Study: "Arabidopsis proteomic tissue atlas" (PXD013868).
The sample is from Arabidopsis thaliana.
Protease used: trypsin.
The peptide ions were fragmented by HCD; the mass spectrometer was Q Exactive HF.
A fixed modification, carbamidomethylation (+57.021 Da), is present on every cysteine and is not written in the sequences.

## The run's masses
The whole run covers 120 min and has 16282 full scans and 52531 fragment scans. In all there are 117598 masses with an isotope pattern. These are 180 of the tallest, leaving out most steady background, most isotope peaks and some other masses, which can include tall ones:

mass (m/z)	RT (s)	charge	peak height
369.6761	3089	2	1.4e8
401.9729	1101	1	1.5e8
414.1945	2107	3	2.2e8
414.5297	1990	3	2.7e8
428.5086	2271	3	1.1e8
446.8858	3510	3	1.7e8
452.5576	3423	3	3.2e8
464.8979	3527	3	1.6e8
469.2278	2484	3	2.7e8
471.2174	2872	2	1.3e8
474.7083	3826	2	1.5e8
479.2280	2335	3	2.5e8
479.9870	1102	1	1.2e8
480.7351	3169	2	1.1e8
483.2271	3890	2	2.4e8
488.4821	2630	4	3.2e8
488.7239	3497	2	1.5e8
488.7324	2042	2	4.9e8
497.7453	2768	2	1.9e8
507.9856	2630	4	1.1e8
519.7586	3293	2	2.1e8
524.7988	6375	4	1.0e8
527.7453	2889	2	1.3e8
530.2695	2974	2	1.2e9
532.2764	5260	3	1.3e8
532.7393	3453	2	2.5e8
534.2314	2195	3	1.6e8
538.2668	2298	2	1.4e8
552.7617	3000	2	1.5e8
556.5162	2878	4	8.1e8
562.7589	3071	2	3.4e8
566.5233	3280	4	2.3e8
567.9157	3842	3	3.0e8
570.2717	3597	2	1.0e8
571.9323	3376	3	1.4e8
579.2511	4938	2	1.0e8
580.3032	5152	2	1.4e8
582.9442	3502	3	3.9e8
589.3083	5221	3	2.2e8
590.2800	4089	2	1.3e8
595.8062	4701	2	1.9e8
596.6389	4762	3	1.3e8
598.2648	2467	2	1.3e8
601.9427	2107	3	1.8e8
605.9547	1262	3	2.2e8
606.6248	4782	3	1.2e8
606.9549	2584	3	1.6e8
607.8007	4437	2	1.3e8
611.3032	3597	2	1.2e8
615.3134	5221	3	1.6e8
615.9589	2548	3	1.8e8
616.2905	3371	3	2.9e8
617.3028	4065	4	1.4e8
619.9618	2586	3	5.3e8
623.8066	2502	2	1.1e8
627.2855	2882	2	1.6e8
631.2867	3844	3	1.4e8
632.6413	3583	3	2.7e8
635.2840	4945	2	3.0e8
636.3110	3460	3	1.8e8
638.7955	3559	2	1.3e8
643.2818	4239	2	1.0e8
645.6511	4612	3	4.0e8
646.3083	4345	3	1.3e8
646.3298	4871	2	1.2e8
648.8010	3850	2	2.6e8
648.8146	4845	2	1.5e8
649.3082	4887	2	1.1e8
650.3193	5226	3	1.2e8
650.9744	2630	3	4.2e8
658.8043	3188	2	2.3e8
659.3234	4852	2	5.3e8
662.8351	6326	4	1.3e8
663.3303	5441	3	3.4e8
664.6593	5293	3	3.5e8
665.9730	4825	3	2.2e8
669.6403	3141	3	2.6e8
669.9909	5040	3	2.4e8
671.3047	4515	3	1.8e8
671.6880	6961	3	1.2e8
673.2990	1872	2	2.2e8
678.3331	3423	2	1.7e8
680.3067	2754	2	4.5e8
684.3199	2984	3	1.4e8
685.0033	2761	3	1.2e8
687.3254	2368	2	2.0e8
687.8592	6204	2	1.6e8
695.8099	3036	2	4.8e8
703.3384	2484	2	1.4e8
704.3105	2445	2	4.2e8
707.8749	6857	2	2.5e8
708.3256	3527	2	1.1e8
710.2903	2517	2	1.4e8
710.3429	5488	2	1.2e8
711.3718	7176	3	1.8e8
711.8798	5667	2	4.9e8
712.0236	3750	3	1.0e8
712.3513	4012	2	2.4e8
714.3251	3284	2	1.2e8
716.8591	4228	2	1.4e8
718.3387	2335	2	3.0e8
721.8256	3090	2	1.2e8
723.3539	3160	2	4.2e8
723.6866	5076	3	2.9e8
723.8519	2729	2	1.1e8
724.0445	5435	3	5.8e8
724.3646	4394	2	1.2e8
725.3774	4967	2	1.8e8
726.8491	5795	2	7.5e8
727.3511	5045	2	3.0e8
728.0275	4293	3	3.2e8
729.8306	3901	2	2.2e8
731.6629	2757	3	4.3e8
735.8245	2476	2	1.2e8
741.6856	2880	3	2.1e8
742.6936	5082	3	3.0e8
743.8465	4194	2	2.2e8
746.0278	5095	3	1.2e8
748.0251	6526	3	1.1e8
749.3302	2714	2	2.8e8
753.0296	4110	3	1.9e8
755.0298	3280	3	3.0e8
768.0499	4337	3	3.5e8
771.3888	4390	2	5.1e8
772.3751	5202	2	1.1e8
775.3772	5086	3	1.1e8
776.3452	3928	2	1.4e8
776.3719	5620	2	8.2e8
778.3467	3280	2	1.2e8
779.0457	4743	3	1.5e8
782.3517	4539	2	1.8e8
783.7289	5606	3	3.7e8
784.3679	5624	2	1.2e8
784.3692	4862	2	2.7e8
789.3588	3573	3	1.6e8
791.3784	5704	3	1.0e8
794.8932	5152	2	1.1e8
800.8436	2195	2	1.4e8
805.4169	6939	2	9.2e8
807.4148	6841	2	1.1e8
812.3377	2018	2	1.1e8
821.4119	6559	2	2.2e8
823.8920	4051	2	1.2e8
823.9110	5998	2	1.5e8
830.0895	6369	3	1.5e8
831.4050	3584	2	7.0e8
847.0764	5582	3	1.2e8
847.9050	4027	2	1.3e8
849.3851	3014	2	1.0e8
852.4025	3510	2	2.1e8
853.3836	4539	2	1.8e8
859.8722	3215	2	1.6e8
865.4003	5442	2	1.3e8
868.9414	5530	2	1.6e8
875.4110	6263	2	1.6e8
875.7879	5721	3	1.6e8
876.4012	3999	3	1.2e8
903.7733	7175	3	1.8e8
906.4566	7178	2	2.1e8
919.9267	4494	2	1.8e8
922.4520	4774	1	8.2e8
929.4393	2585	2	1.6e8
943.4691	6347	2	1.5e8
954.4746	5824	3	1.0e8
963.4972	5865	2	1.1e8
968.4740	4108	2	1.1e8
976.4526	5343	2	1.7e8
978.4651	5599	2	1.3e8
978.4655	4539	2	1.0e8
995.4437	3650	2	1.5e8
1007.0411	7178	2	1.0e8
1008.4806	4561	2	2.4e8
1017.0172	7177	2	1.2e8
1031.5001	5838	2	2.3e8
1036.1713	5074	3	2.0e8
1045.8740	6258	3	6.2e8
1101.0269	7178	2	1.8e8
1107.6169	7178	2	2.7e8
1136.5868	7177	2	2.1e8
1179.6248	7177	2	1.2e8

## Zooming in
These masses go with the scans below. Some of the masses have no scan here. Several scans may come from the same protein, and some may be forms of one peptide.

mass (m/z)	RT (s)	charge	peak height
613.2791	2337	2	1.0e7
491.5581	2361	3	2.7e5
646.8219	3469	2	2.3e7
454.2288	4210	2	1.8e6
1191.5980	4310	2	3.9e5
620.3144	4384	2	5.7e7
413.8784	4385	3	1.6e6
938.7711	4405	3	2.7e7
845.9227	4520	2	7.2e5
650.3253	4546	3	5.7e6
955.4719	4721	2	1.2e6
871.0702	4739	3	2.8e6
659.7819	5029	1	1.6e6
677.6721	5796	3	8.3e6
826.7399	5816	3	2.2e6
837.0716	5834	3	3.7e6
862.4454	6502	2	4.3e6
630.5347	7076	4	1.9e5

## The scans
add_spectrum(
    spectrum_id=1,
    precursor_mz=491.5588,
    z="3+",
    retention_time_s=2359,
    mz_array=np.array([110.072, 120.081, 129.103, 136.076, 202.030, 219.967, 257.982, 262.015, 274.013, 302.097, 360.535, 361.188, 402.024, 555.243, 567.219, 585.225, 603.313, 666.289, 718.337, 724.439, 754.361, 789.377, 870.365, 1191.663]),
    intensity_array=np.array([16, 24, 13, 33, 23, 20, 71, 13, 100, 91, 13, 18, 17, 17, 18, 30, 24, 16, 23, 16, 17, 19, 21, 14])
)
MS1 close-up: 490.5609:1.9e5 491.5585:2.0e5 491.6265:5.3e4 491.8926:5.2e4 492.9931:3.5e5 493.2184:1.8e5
Peptide: THGDSSVADIEEGR
Confidence: 90%
Source protein: Zinc finger CCCH domain-containing protein 19 (NERD, Q9SIV5)
What each peak is: {"110.072": "Imm-H", "361.188": "y3+", "567.219": "b6-H2O+", "585.225": "b6+", "603.313": "y5+", "666.289": "b7-H2O+", "718.337": "y6+", "789.377": "y7+", "870.365": "b9+"}

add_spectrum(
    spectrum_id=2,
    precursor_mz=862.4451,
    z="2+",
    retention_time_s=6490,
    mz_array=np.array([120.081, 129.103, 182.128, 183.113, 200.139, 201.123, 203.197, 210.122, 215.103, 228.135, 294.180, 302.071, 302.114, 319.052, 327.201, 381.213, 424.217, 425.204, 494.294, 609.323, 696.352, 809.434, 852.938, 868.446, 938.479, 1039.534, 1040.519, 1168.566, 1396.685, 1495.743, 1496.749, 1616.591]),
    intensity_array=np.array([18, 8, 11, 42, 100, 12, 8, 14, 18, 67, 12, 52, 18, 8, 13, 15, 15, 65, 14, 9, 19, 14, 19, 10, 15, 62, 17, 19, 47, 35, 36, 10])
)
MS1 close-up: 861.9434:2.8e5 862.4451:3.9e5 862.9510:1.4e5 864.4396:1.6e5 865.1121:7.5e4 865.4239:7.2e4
Peptide: QVVDLETELSDLSFK selected as M+1
Confidence: 99%
Source protein: Uncharacterized protein (AXX17_At5g04650, A0A178UAC7)
What each peak is: {"120.081": "Imm-F", "129.103": "y1-H2O+", "183.113": "int LS-H2O", "200.139": "a2+", "201.123": "int LS", "210.122": "b2-H2O+", "215.103": "int VD", "228.135": "b2+", "294.180": "y2+", "327.201": "b3+", "381.213": "y3+", "424.217": "b4-H2O+", "425.204": "b4-NH3+", "494.294": "y4+", "609.323": "y5+", "696.352": "y6+", "809.434": "y7+", "852.938": "precursor-H2O++", "938.479": "y8+", "1039.534": "y9+", "1168.566": "y10+", "1396.685": "y12+", "1495.743": "y13+", "1496.749": "y13+ isotope"}

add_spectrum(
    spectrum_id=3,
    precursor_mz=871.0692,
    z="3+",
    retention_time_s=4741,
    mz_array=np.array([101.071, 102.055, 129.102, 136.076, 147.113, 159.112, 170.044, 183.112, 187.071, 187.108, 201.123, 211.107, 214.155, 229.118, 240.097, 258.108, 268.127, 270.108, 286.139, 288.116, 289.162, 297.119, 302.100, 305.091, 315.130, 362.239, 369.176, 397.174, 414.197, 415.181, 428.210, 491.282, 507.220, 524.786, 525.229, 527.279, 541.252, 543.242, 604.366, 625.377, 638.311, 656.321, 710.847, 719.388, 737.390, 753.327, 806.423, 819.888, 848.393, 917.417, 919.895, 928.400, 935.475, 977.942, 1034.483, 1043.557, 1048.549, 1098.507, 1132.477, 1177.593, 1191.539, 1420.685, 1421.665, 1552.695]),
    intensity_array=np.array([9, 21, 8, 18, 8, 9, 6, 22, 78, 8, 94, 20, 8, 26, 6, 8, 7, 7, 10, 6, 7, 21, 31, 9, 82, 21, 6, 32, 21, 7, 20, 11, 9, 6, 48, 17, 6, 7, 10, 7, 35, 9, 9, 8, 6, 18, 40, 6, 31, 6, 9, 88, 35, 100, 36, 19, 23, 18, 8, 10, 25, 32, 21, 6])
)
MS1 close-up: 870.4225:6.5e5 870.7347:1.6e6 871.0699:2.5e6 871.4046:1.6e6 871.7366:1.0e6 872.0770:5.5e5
Peptide: EVGEQIVCGSMGGEEIESDLESKK selected as M+1
Confidence: 99%
Source protein: Zinc finger CCCH domain-containing protein 19 (NERD, Q9SIV5)
What each peak is: {"101.071": "Imm-Q", "102.055": "a1+", "129.102": "y1-H2O+", "147.113": "y1+", "187.071": "int GE", "201.123": "a2+", "211.107": "b2-H2O+", "229.118": "b2+", "240.097": "int EQ-H2O", "258.108": "int EQ", "268.127": "b3-H2O+", "286.139": "b3+", "297.119": "int GEQ-H2O", "305.091": "int CGS", "315.130": "int GEQ", "362.239": "y3+", "397.174": "b4-H2O+", "414.197": "int VGEQ", "415.181": "b4+", "428.210": "int GEQI", "491.282": "y4+", "524.786": "y9++", "525.229": "b5-H2O+", "543.242": "b5+", "604.366": "y5+", "638.311": "b6-H2O+", "656.321": "b6+", "710.847": "y13++", "719.388": "y6+", "737.390": "b7-H2O+", "806.423": "y7+", "819.888": "y15++", "848.393": "y16++", "919.895": "y17-NH3++", "928.400": "y17++", "935.475": "y8+", "977.942": "y18++", "1034.483": "y19++", "1048.549": "y9+", "1098.507": "y20++", "1177.593": "y10+", "1191.539": "y22++", "1420.685": "y13+"}

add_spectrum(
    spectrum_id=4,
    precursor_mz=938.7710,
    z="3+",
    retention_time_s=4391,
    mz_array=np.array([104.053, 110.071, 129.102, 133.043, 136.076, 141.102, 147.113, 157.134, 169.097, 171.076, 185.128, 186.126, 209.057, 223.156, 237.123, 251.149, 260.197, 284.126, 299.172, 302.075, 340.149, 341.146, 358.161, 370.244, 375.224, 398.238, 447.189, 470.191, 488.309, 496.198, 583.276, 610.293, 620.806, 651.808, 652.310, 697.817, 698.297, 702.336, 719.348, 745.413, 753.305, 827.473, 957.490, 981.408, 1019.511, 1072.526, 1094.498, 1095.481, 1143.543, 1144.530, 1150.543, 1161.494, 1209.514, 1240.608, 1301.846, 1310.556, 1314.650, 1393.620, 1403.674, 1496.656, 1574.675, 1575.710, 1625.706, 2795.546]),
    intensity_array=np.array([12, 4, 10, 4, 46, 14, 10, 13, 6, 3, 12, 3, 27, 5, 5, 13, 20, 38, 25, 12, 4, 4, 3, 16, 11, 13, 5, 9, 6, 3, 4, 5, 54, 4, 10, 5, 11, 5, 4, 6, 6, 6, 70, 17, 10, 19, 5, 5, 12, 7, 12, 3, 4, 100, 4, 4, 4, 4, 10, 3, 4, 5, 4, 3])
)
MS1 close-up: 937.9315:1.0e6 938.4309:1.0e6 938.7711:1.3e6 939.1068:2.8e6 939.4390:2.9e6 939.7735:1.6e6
Peptide: IANVNDKYTMCTYPADPDQEIDLK
Confidence: 99%
Source protein: Galactokinase (GAL1, Q9SEE5)
What each peak is: {"104.053": "Imm-M", "129.102": "y1-H2O+", "133.043": "Imm-C(cam)", "136.076": "Imm-Y", "141.102": "int PA-CO", "147.113": "y1+", "157.134": "a2+", "169.097": "int PA", "185.128": "b2+", "260.197": "y2+", "284.126": "int PAD", "299.172": "b3+", "340.149": "int EID-H2O", "341.146": "int PDQ", "358.161": "int EID", "370.244": "a4+", "375.224": "y3+", "398.238": "b4+", "447.189": "int YPAD", "470.191": "int PDQE", "488.309": "y4+", "583.276": "int PDQEI", "610.293": "b6-NH3+", "620.806": "y11++", "697.817": "b12-NH3++", "698.297": "int PDQEID", "702.336": "y12++", "745.413": "y6+", "957.490": "y8+", "1019.511": "b9+", "1072.526": "y9+", "1094.498": "y18++", "1143.543": "y10+", "1150.543": "b10+", "1240.608": "y11+", "1393.620": "b12-H2O+", "1403.674": "y12+", "1574.675": "b13+"}

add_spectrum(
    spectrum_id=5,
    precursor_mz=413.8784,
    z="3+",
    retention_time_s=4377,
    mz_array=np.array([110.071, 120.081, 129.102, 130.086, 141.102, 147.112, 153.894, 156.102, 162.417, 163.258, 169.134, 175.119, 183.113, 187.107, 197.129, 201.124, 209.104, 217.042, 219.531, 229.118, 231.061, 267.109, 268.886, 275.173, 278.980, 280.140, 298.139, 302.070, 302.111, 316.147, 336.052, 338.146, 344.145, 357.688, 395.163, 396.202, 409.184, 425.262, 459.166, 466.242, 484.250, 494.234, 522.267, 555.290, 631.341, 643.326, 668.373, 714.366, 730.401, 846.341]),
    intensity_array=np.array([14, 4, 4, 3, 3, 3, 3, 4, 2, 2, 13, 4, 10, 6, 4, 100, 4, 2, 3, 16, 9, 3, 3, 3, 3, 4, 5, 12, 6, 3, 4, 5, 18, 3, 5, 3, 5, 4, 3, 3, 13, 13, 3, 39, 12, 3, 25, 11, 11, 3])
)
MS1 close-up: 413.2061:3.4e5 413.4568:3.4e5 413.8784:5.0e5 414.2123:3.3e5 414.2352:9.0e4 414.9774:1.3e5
Peptide: DLDDLLAAHEK
Confidence: 99%
Source protein: Gamma-tubulin complex component 3 (GCP3, Q9FG37)
What each peak is: {"110.071": "Imm-H", "129.102": "y1-H2O+", "130.086": "y1-NH3+", "147.112": "y1+", "201.124": "a2+", "209.104": "int AH", "229.118": "b2+", "231.061": "int DD", "267.109": "int HE", "280.140": "int AAH", "316.147": "a3+", "338.146": "int AHE", "344.145": "b3+", "409.184": "int AAHE", "459.166": "b4+", "466.242": "y4-H2O+", "484.250": "y4+", "555.290": "y5+", "668.373": "y6+"}

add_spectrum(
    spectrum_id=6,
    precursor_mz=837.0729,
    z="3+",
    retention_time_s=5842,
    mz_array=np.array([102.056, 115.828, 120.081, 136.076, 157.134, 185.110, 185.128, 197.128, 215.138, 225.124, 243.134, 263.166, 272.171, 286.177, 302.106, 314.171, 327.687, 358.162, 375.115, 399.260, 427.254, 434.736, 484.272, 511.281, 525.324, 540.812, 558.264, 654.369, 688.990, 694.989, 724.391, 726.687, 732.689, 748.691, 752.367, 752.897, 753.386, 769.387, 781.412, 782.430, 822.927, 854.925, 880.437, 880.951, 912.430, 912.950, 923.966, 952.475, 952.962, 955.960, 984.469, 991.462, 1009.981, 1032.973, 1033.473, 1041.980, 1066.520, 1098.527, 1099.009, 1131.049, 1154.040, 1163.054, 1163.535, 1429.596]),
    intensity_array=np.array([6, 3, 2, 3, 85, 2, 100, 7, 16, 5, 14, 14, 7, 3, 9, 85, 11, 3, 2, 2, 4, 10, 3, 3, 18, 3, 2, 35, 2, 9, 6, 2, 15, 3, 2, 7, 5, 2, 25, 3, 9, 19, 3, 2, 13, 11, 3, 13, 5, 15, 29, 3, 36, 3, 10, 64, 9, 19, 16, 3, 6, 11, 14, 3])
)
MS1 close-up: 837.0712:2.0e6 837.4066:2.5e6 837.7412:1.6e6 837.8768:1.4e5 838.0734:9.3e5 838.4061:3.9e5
Peptide: ALELN[Deamidated]GSDM[Oxidation]GGGFYLVVDEPRPR
Confidence: 99%
Source protein: Nucleolin 1 (NUCL1, Q9FVQ1)
What each peak is: {"102.056": "Imm-E", "120.081": "Imm-F", "136.076": "Imm-Y", "157.134": "a2+", "185.128": "b2+", "215.138": "int LE-CO", "225.124": "int LE-H2O", "243.134": "int LE", "263.166": "y4++", "272.171": "y2+", "286.177": "a3+", "314.171": "b3+", "327.687": "y5++", "358.162": "int ELN[Deamidated]", "375.115": "int N[Deamidated]GSD", "399.260": "a4+", "427.254": "b4+", "434.736": "y7++", "484.272": "y8++", "525.324": "y4+", "540.812": "y9++", "654.369": "y5+", "724.391": "y12++", "732.689": "y20+++", "752.367": "y6-NH3+", "752.897": "y13++", "769.387": "y6+", "781.412": "y14++", "822.927": "y15-CH4SO++", "854.925": "y15++", "880.437": "y16-CH4SO++", "912.430": "y16++", "952.475": "y18-CH4SO++", "955.960": "y17++", "984.469": "y18++", "1009.981": "y19-CH4SO++", "1032.973": "y19-H2O++", "1033.473": "y19-NH3++", "1041.980": "y19++", "1066.520": "y20-CH4SO++", "1098.527": "y20++", "1131.049": "y21-CH4SO++", "1154.040": "y21-H2O++", "1163.054": "y21++", "1429.596": "b14+"}

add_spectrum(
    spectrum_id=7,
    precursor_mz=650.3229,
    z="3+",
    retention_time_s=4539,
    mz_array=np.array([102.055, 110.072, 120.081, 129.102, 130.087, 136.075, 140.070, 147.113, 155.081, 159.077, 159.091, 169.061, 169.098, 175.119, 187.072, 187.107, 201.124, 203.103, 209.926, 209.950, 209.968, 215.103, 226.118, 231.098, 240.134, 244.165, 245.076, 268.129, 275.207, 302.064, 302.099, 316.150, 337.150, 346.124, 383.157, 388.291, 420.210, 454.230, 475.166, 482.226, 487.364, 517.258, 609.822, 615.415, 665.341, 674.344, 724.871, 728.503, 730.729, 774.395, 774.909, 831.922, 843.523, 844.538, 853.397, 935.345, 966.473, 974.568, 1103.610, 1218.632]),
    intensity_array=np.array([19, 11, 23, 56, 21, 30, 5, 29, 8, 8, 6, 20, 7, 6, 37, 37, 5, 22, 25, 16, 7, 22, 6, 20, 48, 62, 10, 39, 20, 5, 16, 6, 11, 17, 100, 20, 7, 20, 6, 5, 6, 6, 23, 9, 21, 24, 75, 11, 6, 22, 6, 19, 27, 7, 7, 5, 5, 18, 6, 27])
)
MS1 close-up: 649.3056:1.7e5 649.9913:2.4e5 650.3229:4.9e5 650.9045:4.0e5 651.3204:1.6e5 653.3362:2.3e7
Peptide: EGVDVTEDEMDIQVLKK selected as M+1
Confidence: 99%
Source protein: Zinc finger CCCH domain-containing protein 19 (NERD, Q9SIV5)
What each peak is: {"102.055": "a1+", "129.102": "y1-H2O+", "130.087": "y1-NH3+", "147.113": "y1+", "159.077": "a2+", "169.061": "b2-H2O+", "187.072": "b2+", "187.107": "int VD-CO", "201.124": "int VT", "203.103": "int TE-CO", "215.103": "int VD", "231.098": "int TE", "245.076": "int ED", "268.129": "b3-H2O+", "275.207": "y2+", "316.150": "int DVT", "346.124": "int TED", "383.157": "b4-H2O+", "388.291": "y3+", "475.166": "int TEDE", "482.226": "b5-H2O+", "487.364": "y4+", "609.822": "y10++", "615.415": "y5+", "665.341": "y11-H2O++", "674.344": "y11++", "724.871": "y12++", "728.503": "y6+", "774.395": "y13++", "831.922": "y14++", "843.523": "y7+", "974.568": "y8+", "1103.610": "y9+", "1218.632": "y10+"}

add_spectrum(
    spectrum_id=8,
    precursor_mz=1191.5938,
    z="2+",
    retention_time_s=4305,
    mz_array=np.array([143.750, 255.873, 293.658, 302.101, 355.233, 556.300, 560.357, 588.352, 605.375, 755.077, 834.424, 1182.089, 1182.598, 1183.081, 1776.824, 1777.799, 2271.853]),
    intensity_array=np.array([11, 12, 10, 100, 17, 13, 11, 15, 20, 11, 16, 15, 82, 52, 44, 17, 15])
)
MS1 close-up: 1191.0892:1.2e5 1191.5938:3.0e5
Peptide: QLLLHPESDDSAQLSQIETEK selected as M+1
Confidence: 60%
Source protein: Pyrophosphate--fructose 6-phosphate 1-phosphotransferase subunit alpha 1 (PFP-ALPHA1, Q9SYP2) (or a close relative), if the peptide is right
What each peak is: {"355.233": "b3+", "588.352": "b5-NH3+", "605.375": "b5+", "834.424": "y7+", "1182.089": "precursor-H2O++", "1182.598": "precursor-NH3++", "1776.824": "y16+"}

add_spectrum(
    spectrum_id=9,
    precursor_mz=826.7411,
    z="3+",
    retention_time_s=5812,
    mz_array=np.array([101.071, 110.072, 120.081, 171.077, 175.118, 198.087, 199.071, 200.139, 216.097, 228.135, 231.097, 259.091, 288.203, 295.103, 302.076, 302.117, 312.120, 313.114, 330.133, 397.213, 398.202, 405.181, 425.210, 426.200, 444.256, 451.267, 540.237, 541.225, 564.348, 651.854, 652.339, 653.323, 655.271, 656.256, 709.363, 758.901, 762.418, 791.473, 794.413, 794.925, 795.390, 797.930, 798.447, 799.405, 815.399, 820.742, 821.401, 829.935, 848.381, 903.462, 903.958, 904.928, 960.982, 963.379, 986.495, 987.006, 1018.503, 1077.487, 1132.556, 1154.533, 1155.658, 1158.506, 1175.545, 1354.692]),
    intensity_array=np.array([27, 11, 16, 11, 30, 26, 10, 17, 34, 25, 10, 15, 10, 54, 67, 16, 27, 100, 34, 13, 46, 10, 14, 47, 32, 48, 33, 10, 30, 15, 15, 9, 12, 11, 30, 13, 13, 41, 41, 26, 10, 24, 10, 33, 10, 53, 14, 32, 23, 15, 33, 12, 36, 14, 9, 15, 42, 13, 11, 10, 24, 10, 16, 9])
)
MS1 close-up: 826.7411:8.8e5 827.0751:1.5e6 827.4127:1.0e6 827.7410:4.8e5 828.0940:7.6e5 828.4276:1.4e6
Peptide: QSNLDDFAAVDM[Oxidation]HNINLIYLR
Confidence: 99%
Source protein: Zinc finger CCCH domain-containing protein 19 (NERD, Q9SIV5)
What each peak is: {"101.071": "a1+", "110.072": "Imm-H", "120.081": "Imm-F", "175.118": "y1+", "198.087": "b2-H2O+", "199.071": "b2-NH3+", "200.139": "int NL-CO", "216.097": "b2+", "228.135": "int NL", "288.203": "y2+", "313.114": "b3-NH3+", "425.210": "b4-H2O+", "426.200": "b4-NH3+", "451.267": "y3+", "540.237": "b5-H2O+", "541.225": "b5-NH3+", "564.348": "y4+", "651.854": "y10++", "655.271": "b6-H2O+", "656.256": "b6-NH3+", "709.363": "y11++", "758.901": "y12++", "762.418": "y13-CH4SO++", "791.473": "y6+", "794.413": "y13++", "820.742": "precursor-H2O+++", "829.935": "y14++", "903.462": "y15++", "960.982": "y16++", "986.495": "y17-CH4SO++", "1018.503": "y17++", "1155.658": "y9+", "1158.506": "b11-H2O+"}

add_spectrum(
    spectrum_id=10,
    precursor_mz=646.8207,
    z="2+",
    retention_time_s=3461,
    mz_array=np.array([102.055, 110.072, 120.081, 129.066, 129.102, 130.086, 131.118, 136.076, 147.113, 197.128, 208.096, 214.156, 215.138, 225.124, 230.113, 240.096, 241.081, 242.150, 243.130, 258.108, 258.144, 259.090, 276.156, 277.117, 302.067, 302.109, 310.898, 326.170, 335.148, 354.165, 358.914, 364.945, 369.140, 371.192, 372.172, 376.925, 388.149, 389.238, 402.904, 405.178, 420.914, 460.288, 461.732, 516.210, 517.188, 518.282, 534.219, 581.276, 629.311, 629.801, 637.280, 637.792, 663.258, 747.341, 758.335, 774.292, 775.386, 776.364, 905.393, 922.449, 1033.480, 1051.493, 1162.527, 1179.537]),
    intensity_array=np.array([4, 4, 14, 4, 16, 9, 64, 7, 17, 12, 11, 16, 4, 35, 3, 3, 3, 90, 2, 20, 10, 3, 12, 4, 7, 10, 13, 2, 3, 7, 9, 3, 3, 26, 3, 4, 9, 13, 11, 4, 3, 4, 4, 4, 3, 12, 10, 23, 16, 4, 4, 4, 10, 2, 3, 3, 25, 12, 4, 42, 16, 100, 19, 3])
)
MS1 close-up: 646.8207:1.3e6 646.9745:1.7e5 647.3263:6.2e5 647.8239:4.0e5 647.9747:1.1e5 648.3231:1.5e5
Peptide: LQEFEQEIEK
Confidence: 99%
Source protein: Uncharacterized protein (AXX17_At5g04650, A0A178UAC7)
What each peak is: {"102.055": "Imm-E", "120.081": "Imm-F", "129.102": "y1-H2O+", "130.086": "y1-NH3+", "147.113": "y1+", "214.156": "a2+", "225.124": "b2-NH3+", "230.113": "int QE-CO", "240.096": "int QE-H2O", "242.150": "b2+", "258.108": "int QE", "258.144": "y2-H2O+", "276.156": "y2+", "277.117": "int EF", "354.165": "b3-NH3+", "371.192": "b3+", "389.238": "y3+", "405.178": "int QEF", "461.732": "y7++", "518.282": "y4+", "534.219": "int QEFE", "581.276": "y9-H2O++", "629.311": "y5-NH3+", "758.335": "b6-NH3+", "775.386": "y6+", "922.449": "y7+", "1033.480": "y8-H2O+", "1051.493": "y8+", "1162.527": "y9-NH3+", "1179.537": "y9+"}

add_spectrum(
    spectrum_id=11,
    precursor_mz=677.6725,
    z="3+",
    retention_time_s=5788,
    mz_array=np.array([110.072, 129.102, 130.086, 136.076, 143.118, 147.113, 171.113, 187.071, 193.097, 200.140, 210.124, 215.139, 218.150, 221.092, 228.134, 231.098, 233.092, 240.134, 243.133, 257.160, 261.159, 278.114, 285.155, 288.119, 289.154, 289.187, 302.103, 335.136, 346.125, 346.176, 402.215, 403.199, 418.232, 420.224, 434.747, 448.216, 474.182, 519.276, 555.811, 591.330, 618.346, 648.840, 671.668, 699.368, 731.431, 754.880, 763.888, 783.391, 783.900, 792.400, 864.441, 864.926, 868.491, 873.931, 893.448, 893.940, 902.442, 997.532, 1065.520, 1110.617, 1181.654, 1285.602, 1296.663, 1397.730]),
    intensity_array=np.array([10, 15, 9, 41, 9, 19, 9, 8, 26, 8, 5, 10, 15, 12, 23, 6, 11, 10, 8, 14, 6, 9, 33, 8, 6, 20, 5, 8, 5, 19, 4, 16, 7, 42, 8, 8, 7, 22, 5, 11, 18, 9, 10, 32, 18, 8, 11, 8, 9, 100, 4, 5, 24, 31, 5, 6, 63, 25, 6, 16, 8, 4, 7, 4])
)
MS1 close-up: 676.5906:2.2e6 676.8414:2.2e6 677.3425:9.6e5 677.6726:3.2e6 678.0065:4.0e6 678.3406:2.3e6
Peptide: GGLGYGETDALEHLVTEAAK
Confidence: 99%
Source protein: Gamma-tubulin complex component 3 (GCP3, Q9FG37)
What each peak is: {"110.072": "Imm-H", "129.102": "y1-H2O+", "130.086": "y1-NH3+", "136.076": "Imm-Y", "143.118": "int GL-CO", "147.113": "y1+", "171.113": "int GL", "187.071": "int GE", "193.097": "int GY-CO", "200.140": "a3+", "210.124": "b3-H2O+", "215.139": "int LE-CO", "218.150": "y2+", "221.092": "int GY", "228.134": "b3+", "231.098": "int ET", "243.133": "int LE", "257.160": "a4+", "278.114": "int GYG", "285.155": "b4+", "288.119": "int GET", "289.187": "y3+", "346.125": "int ETD", "418.232": "y4+", "420.224": "a5+", "434.747": "y8++", "448.216": "b5+", "519.276": "y5+", "555.811": "y10++", "591.330": "y11++", "618.346": "y6+", "648.840": "y12++", "671.668": "precursor-H2O+++", "699.368": "y13++", "731.431": "y7+", "754.880": "y14-H2O++", "763.888": "y14++", "783.391": "y15-H2O++", "783.900": "y15-H2O++ isotope", "792.400": "y15++", "864.926": "y16-H2O++", "868.491": "y8+", "873.931": "y16++", "902.442": "y17++", "997.532": "y9+", "1110.617": "y10+", "1181.654": "y11+", "1397.730": "y13+"}

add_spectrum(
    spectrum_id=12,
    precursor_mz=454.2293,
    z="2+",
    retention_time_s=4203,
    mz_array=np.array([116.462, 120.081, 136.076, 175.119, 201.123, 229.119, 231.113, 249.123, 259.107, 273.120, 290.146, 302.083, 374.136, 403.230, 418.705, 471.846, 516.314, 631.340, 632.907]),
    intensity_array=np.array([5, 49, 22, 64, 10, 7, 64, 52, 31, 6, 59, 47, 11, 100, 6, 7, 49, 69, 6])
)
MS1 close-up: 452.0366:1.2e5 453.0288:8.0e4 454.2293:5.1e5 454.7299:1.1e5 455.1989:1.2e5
Peptide: EFDLIDR
Confidence: 95%
Source protein: Peroxidase 57 (PER57, Q43729)
What each peak is: {"120.081": "Imm-F", "175.119": "y1+", "201.123": "int DL-CO", "229.119": "int DL", "249.123": "a2+", "259.107": "b2-H2O+", "273.120": "y2-NH3+", "290.146": "y2+", "374.136": "b3-H2O+", "403.230": "y3+", "516.314": "y4+", "631.340": "y5+"}

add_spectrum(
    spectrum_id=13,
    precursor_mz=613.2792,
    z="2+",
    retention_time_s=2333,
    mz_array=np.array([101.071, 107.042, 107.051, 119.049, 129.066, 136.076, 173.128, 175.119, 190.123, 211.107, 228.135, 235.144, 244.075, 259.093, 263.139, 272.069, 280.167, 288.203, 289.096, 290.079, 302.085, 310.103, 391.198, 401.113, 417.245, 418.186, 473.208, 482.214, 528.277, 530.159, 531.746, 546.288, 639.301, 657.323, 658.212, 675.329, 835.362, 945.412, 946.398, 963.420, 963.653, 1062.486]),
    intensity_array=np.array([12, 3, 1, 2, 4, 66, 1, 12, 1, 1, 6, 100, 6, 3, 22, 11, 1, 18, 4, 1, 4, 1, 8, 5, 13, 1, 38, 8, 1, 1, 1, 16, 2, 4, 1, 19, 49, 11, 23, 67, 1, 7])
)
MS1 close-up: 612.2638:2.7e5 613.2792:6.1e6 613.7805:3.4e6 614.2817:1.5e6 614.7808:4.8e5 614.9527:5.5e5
Peptide: YVQCEEELR
Confidence: 99%
Source protein: Uncharacterized protein (AXX17_At5g04650, A0A178UAC7)
What each peak is: {"101.071": "Imm-Q", "136.076": "Imm-Y", "175.119": "y1+", "228.135": "int VQ", "235.144": "a2+", "259.093": "int EE", "263.139": "b2+", "272.069": "int CE-H2O", "288.203": "y2+", "289.096": "int QC", "290.079": "int CE", "391.198": "b3+", "417.245": "y3+", "418.186": "y6++", "473.208": "y7-H2O++", "482.214": "y7++", "528.277": "y4-H2O+", "531.746": "y8++", "546.288": "y4+", "657.323": "y5-H2O+", "675.329": "y5+", "835.362": "y6+", "945.412": "y7-H2O+", "946.398": "y7-NH3+", "963.420": "y7+", "1062.486": "y8+"}

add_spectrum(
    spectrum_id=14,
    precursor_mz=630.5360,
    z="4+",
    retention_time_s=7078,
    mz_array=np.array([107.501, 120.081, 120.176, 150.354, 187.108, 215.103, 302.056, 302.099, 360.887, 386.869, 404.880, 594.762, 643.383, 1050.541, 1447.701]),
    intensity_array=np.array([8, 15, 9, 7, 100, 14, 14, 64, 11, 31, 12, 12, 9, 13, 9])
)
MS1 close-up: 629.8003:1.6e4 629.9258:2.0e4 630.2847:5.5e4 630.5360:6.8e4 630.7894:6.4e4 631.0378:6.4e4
Peptide: VSVSQKEWKCNTWEM[Oxidation]SN[Deamidated]GSSR selected as M+2
Confidence: 30%
Source protein: Uncharacterized protein T25B15_20 (T25B15_20, Q9FT57), if the peptide is right
What each peak is: {"187.108": "b2+", "1447.701": "b12+"}

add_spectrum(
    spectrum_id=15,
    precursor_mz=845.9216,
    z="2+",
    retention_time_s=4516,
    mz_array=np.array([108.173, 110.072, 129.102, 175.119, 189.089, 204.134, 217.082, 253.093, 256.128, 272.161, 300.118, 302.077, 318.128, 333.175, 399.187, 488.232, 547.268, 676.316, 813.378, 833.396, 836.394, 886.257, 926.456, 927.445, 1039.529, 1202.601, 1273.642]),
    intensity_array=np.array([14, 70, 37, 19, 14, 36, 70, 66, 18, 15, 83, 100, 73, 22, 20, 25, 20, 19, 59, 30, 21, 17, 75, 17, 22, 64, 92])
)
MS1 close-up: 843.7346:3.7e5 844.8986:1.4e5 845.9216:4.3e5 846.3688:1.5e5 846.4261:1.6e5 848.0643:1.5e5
Peptide: SETVAYLIHEDVEGK selected as M+1
Confidence: 99%
Source protein: Leucine-rich repeat receptor-like serine/threonine-protein kinase SKM1 (SKM1, O82318)
What each peak is: {"110.072": "Imm-H", "129.102": "y1-H2O+", "189.089": "a2+", "204.134": "y2+", "217.082": "b2+", "272.161": "int TVA", "300.118": "b3-H2O+", "318.128": "b3+", "333.175": "y3+", "399.187": "b4-H2O+", "488.232": "b5+", "547.268": "y5+", "676.316": "y6+", "813.378": "y7+", "926.456": "y8+", "1039.529": "y9+", "1202.601": "y10+", "1273.642": "y11+"}

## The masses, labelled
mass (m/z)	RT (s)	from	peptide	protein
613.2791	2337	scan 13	YVQCEEELR	Uncharacterized protein (A0A178UAC7)
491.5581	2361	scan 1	THGDSSVADIEEGR	NERD
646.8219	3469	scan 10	LQEFEQEIEK	Uncharacterized protein (A0A178UAC7)
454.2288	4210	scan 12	EFDLIDR	PER57
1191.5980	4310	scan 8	QLLLHPESDDSAQLSQIETEK selected as M+1 (uncertain)	PFP-ALPHA1 (or a close relative), if the peptide is right
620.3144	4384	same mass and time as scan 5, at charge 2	DLDDLLAAHEK	GCP3
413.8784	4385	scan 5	DLDDLLAAHEK	GCP3
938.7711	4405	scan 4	IANVNDKYTMCTYPADPDQEIDLK	GAL1
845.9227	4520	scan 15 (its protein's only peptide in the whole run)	SETVAYLIHEDVEGK selected as M+1	SKM1 (rests on one peptide)
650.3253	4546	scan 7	EGVDVTEDEMDIQVLKK selected as M+1	NERD
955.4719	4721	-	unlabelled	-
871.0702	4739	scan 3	EVGEQIVCGSMGGEEIESDLESKK selected as M+1	NERD
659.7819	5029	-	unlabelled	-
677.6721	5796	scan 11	GGLGYGETDALEHLVTEAAK	GCP3
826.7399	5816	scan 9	QSNLDDFAAVDM[Oxidation]HNINLIYLR	NERD
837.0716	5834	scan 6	ALELN[Deamidated]GSDM[Oxidation]GGGFYLVVDEPRPR	NUCL1
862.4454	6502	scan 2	QVVDLETELSDLSFK selected as M+1	Uncharacterized protein (A0A178UAC7)
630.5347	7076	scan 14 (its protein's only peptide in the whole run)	VSVSQKEWKCNTWEM[Oxidation]SN[Deamidated]GSSR selected as M+2 (only a guess)	Uncharacterized protein T25B15_20 (Q9FT57), if the peptide is right (rests on one peptide)

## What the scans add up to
- Scans 1, 3, 7 and 9: 4 peptides of Zinc finger CCCH domain-containing protein 19 (NERD, Q9SIV5). These scans cover residues 184-207, 284-300, 534-547 and 936-956 of its 1773 residues.
- Scans 2, 10 and 13: 3 peptides of Uncharacterized protein (AXX17_At5g04650, A0A178UAC7). These scans cover residues 107-115, 121-130 and 178-192 of its 434 residues.
- Scans 5 and 11: 2 peptides of Gamma-tubulin complex component 3 (GCP3, Q9FG37). These scans cover residues 462-481 and 693-703 of its 838 residues.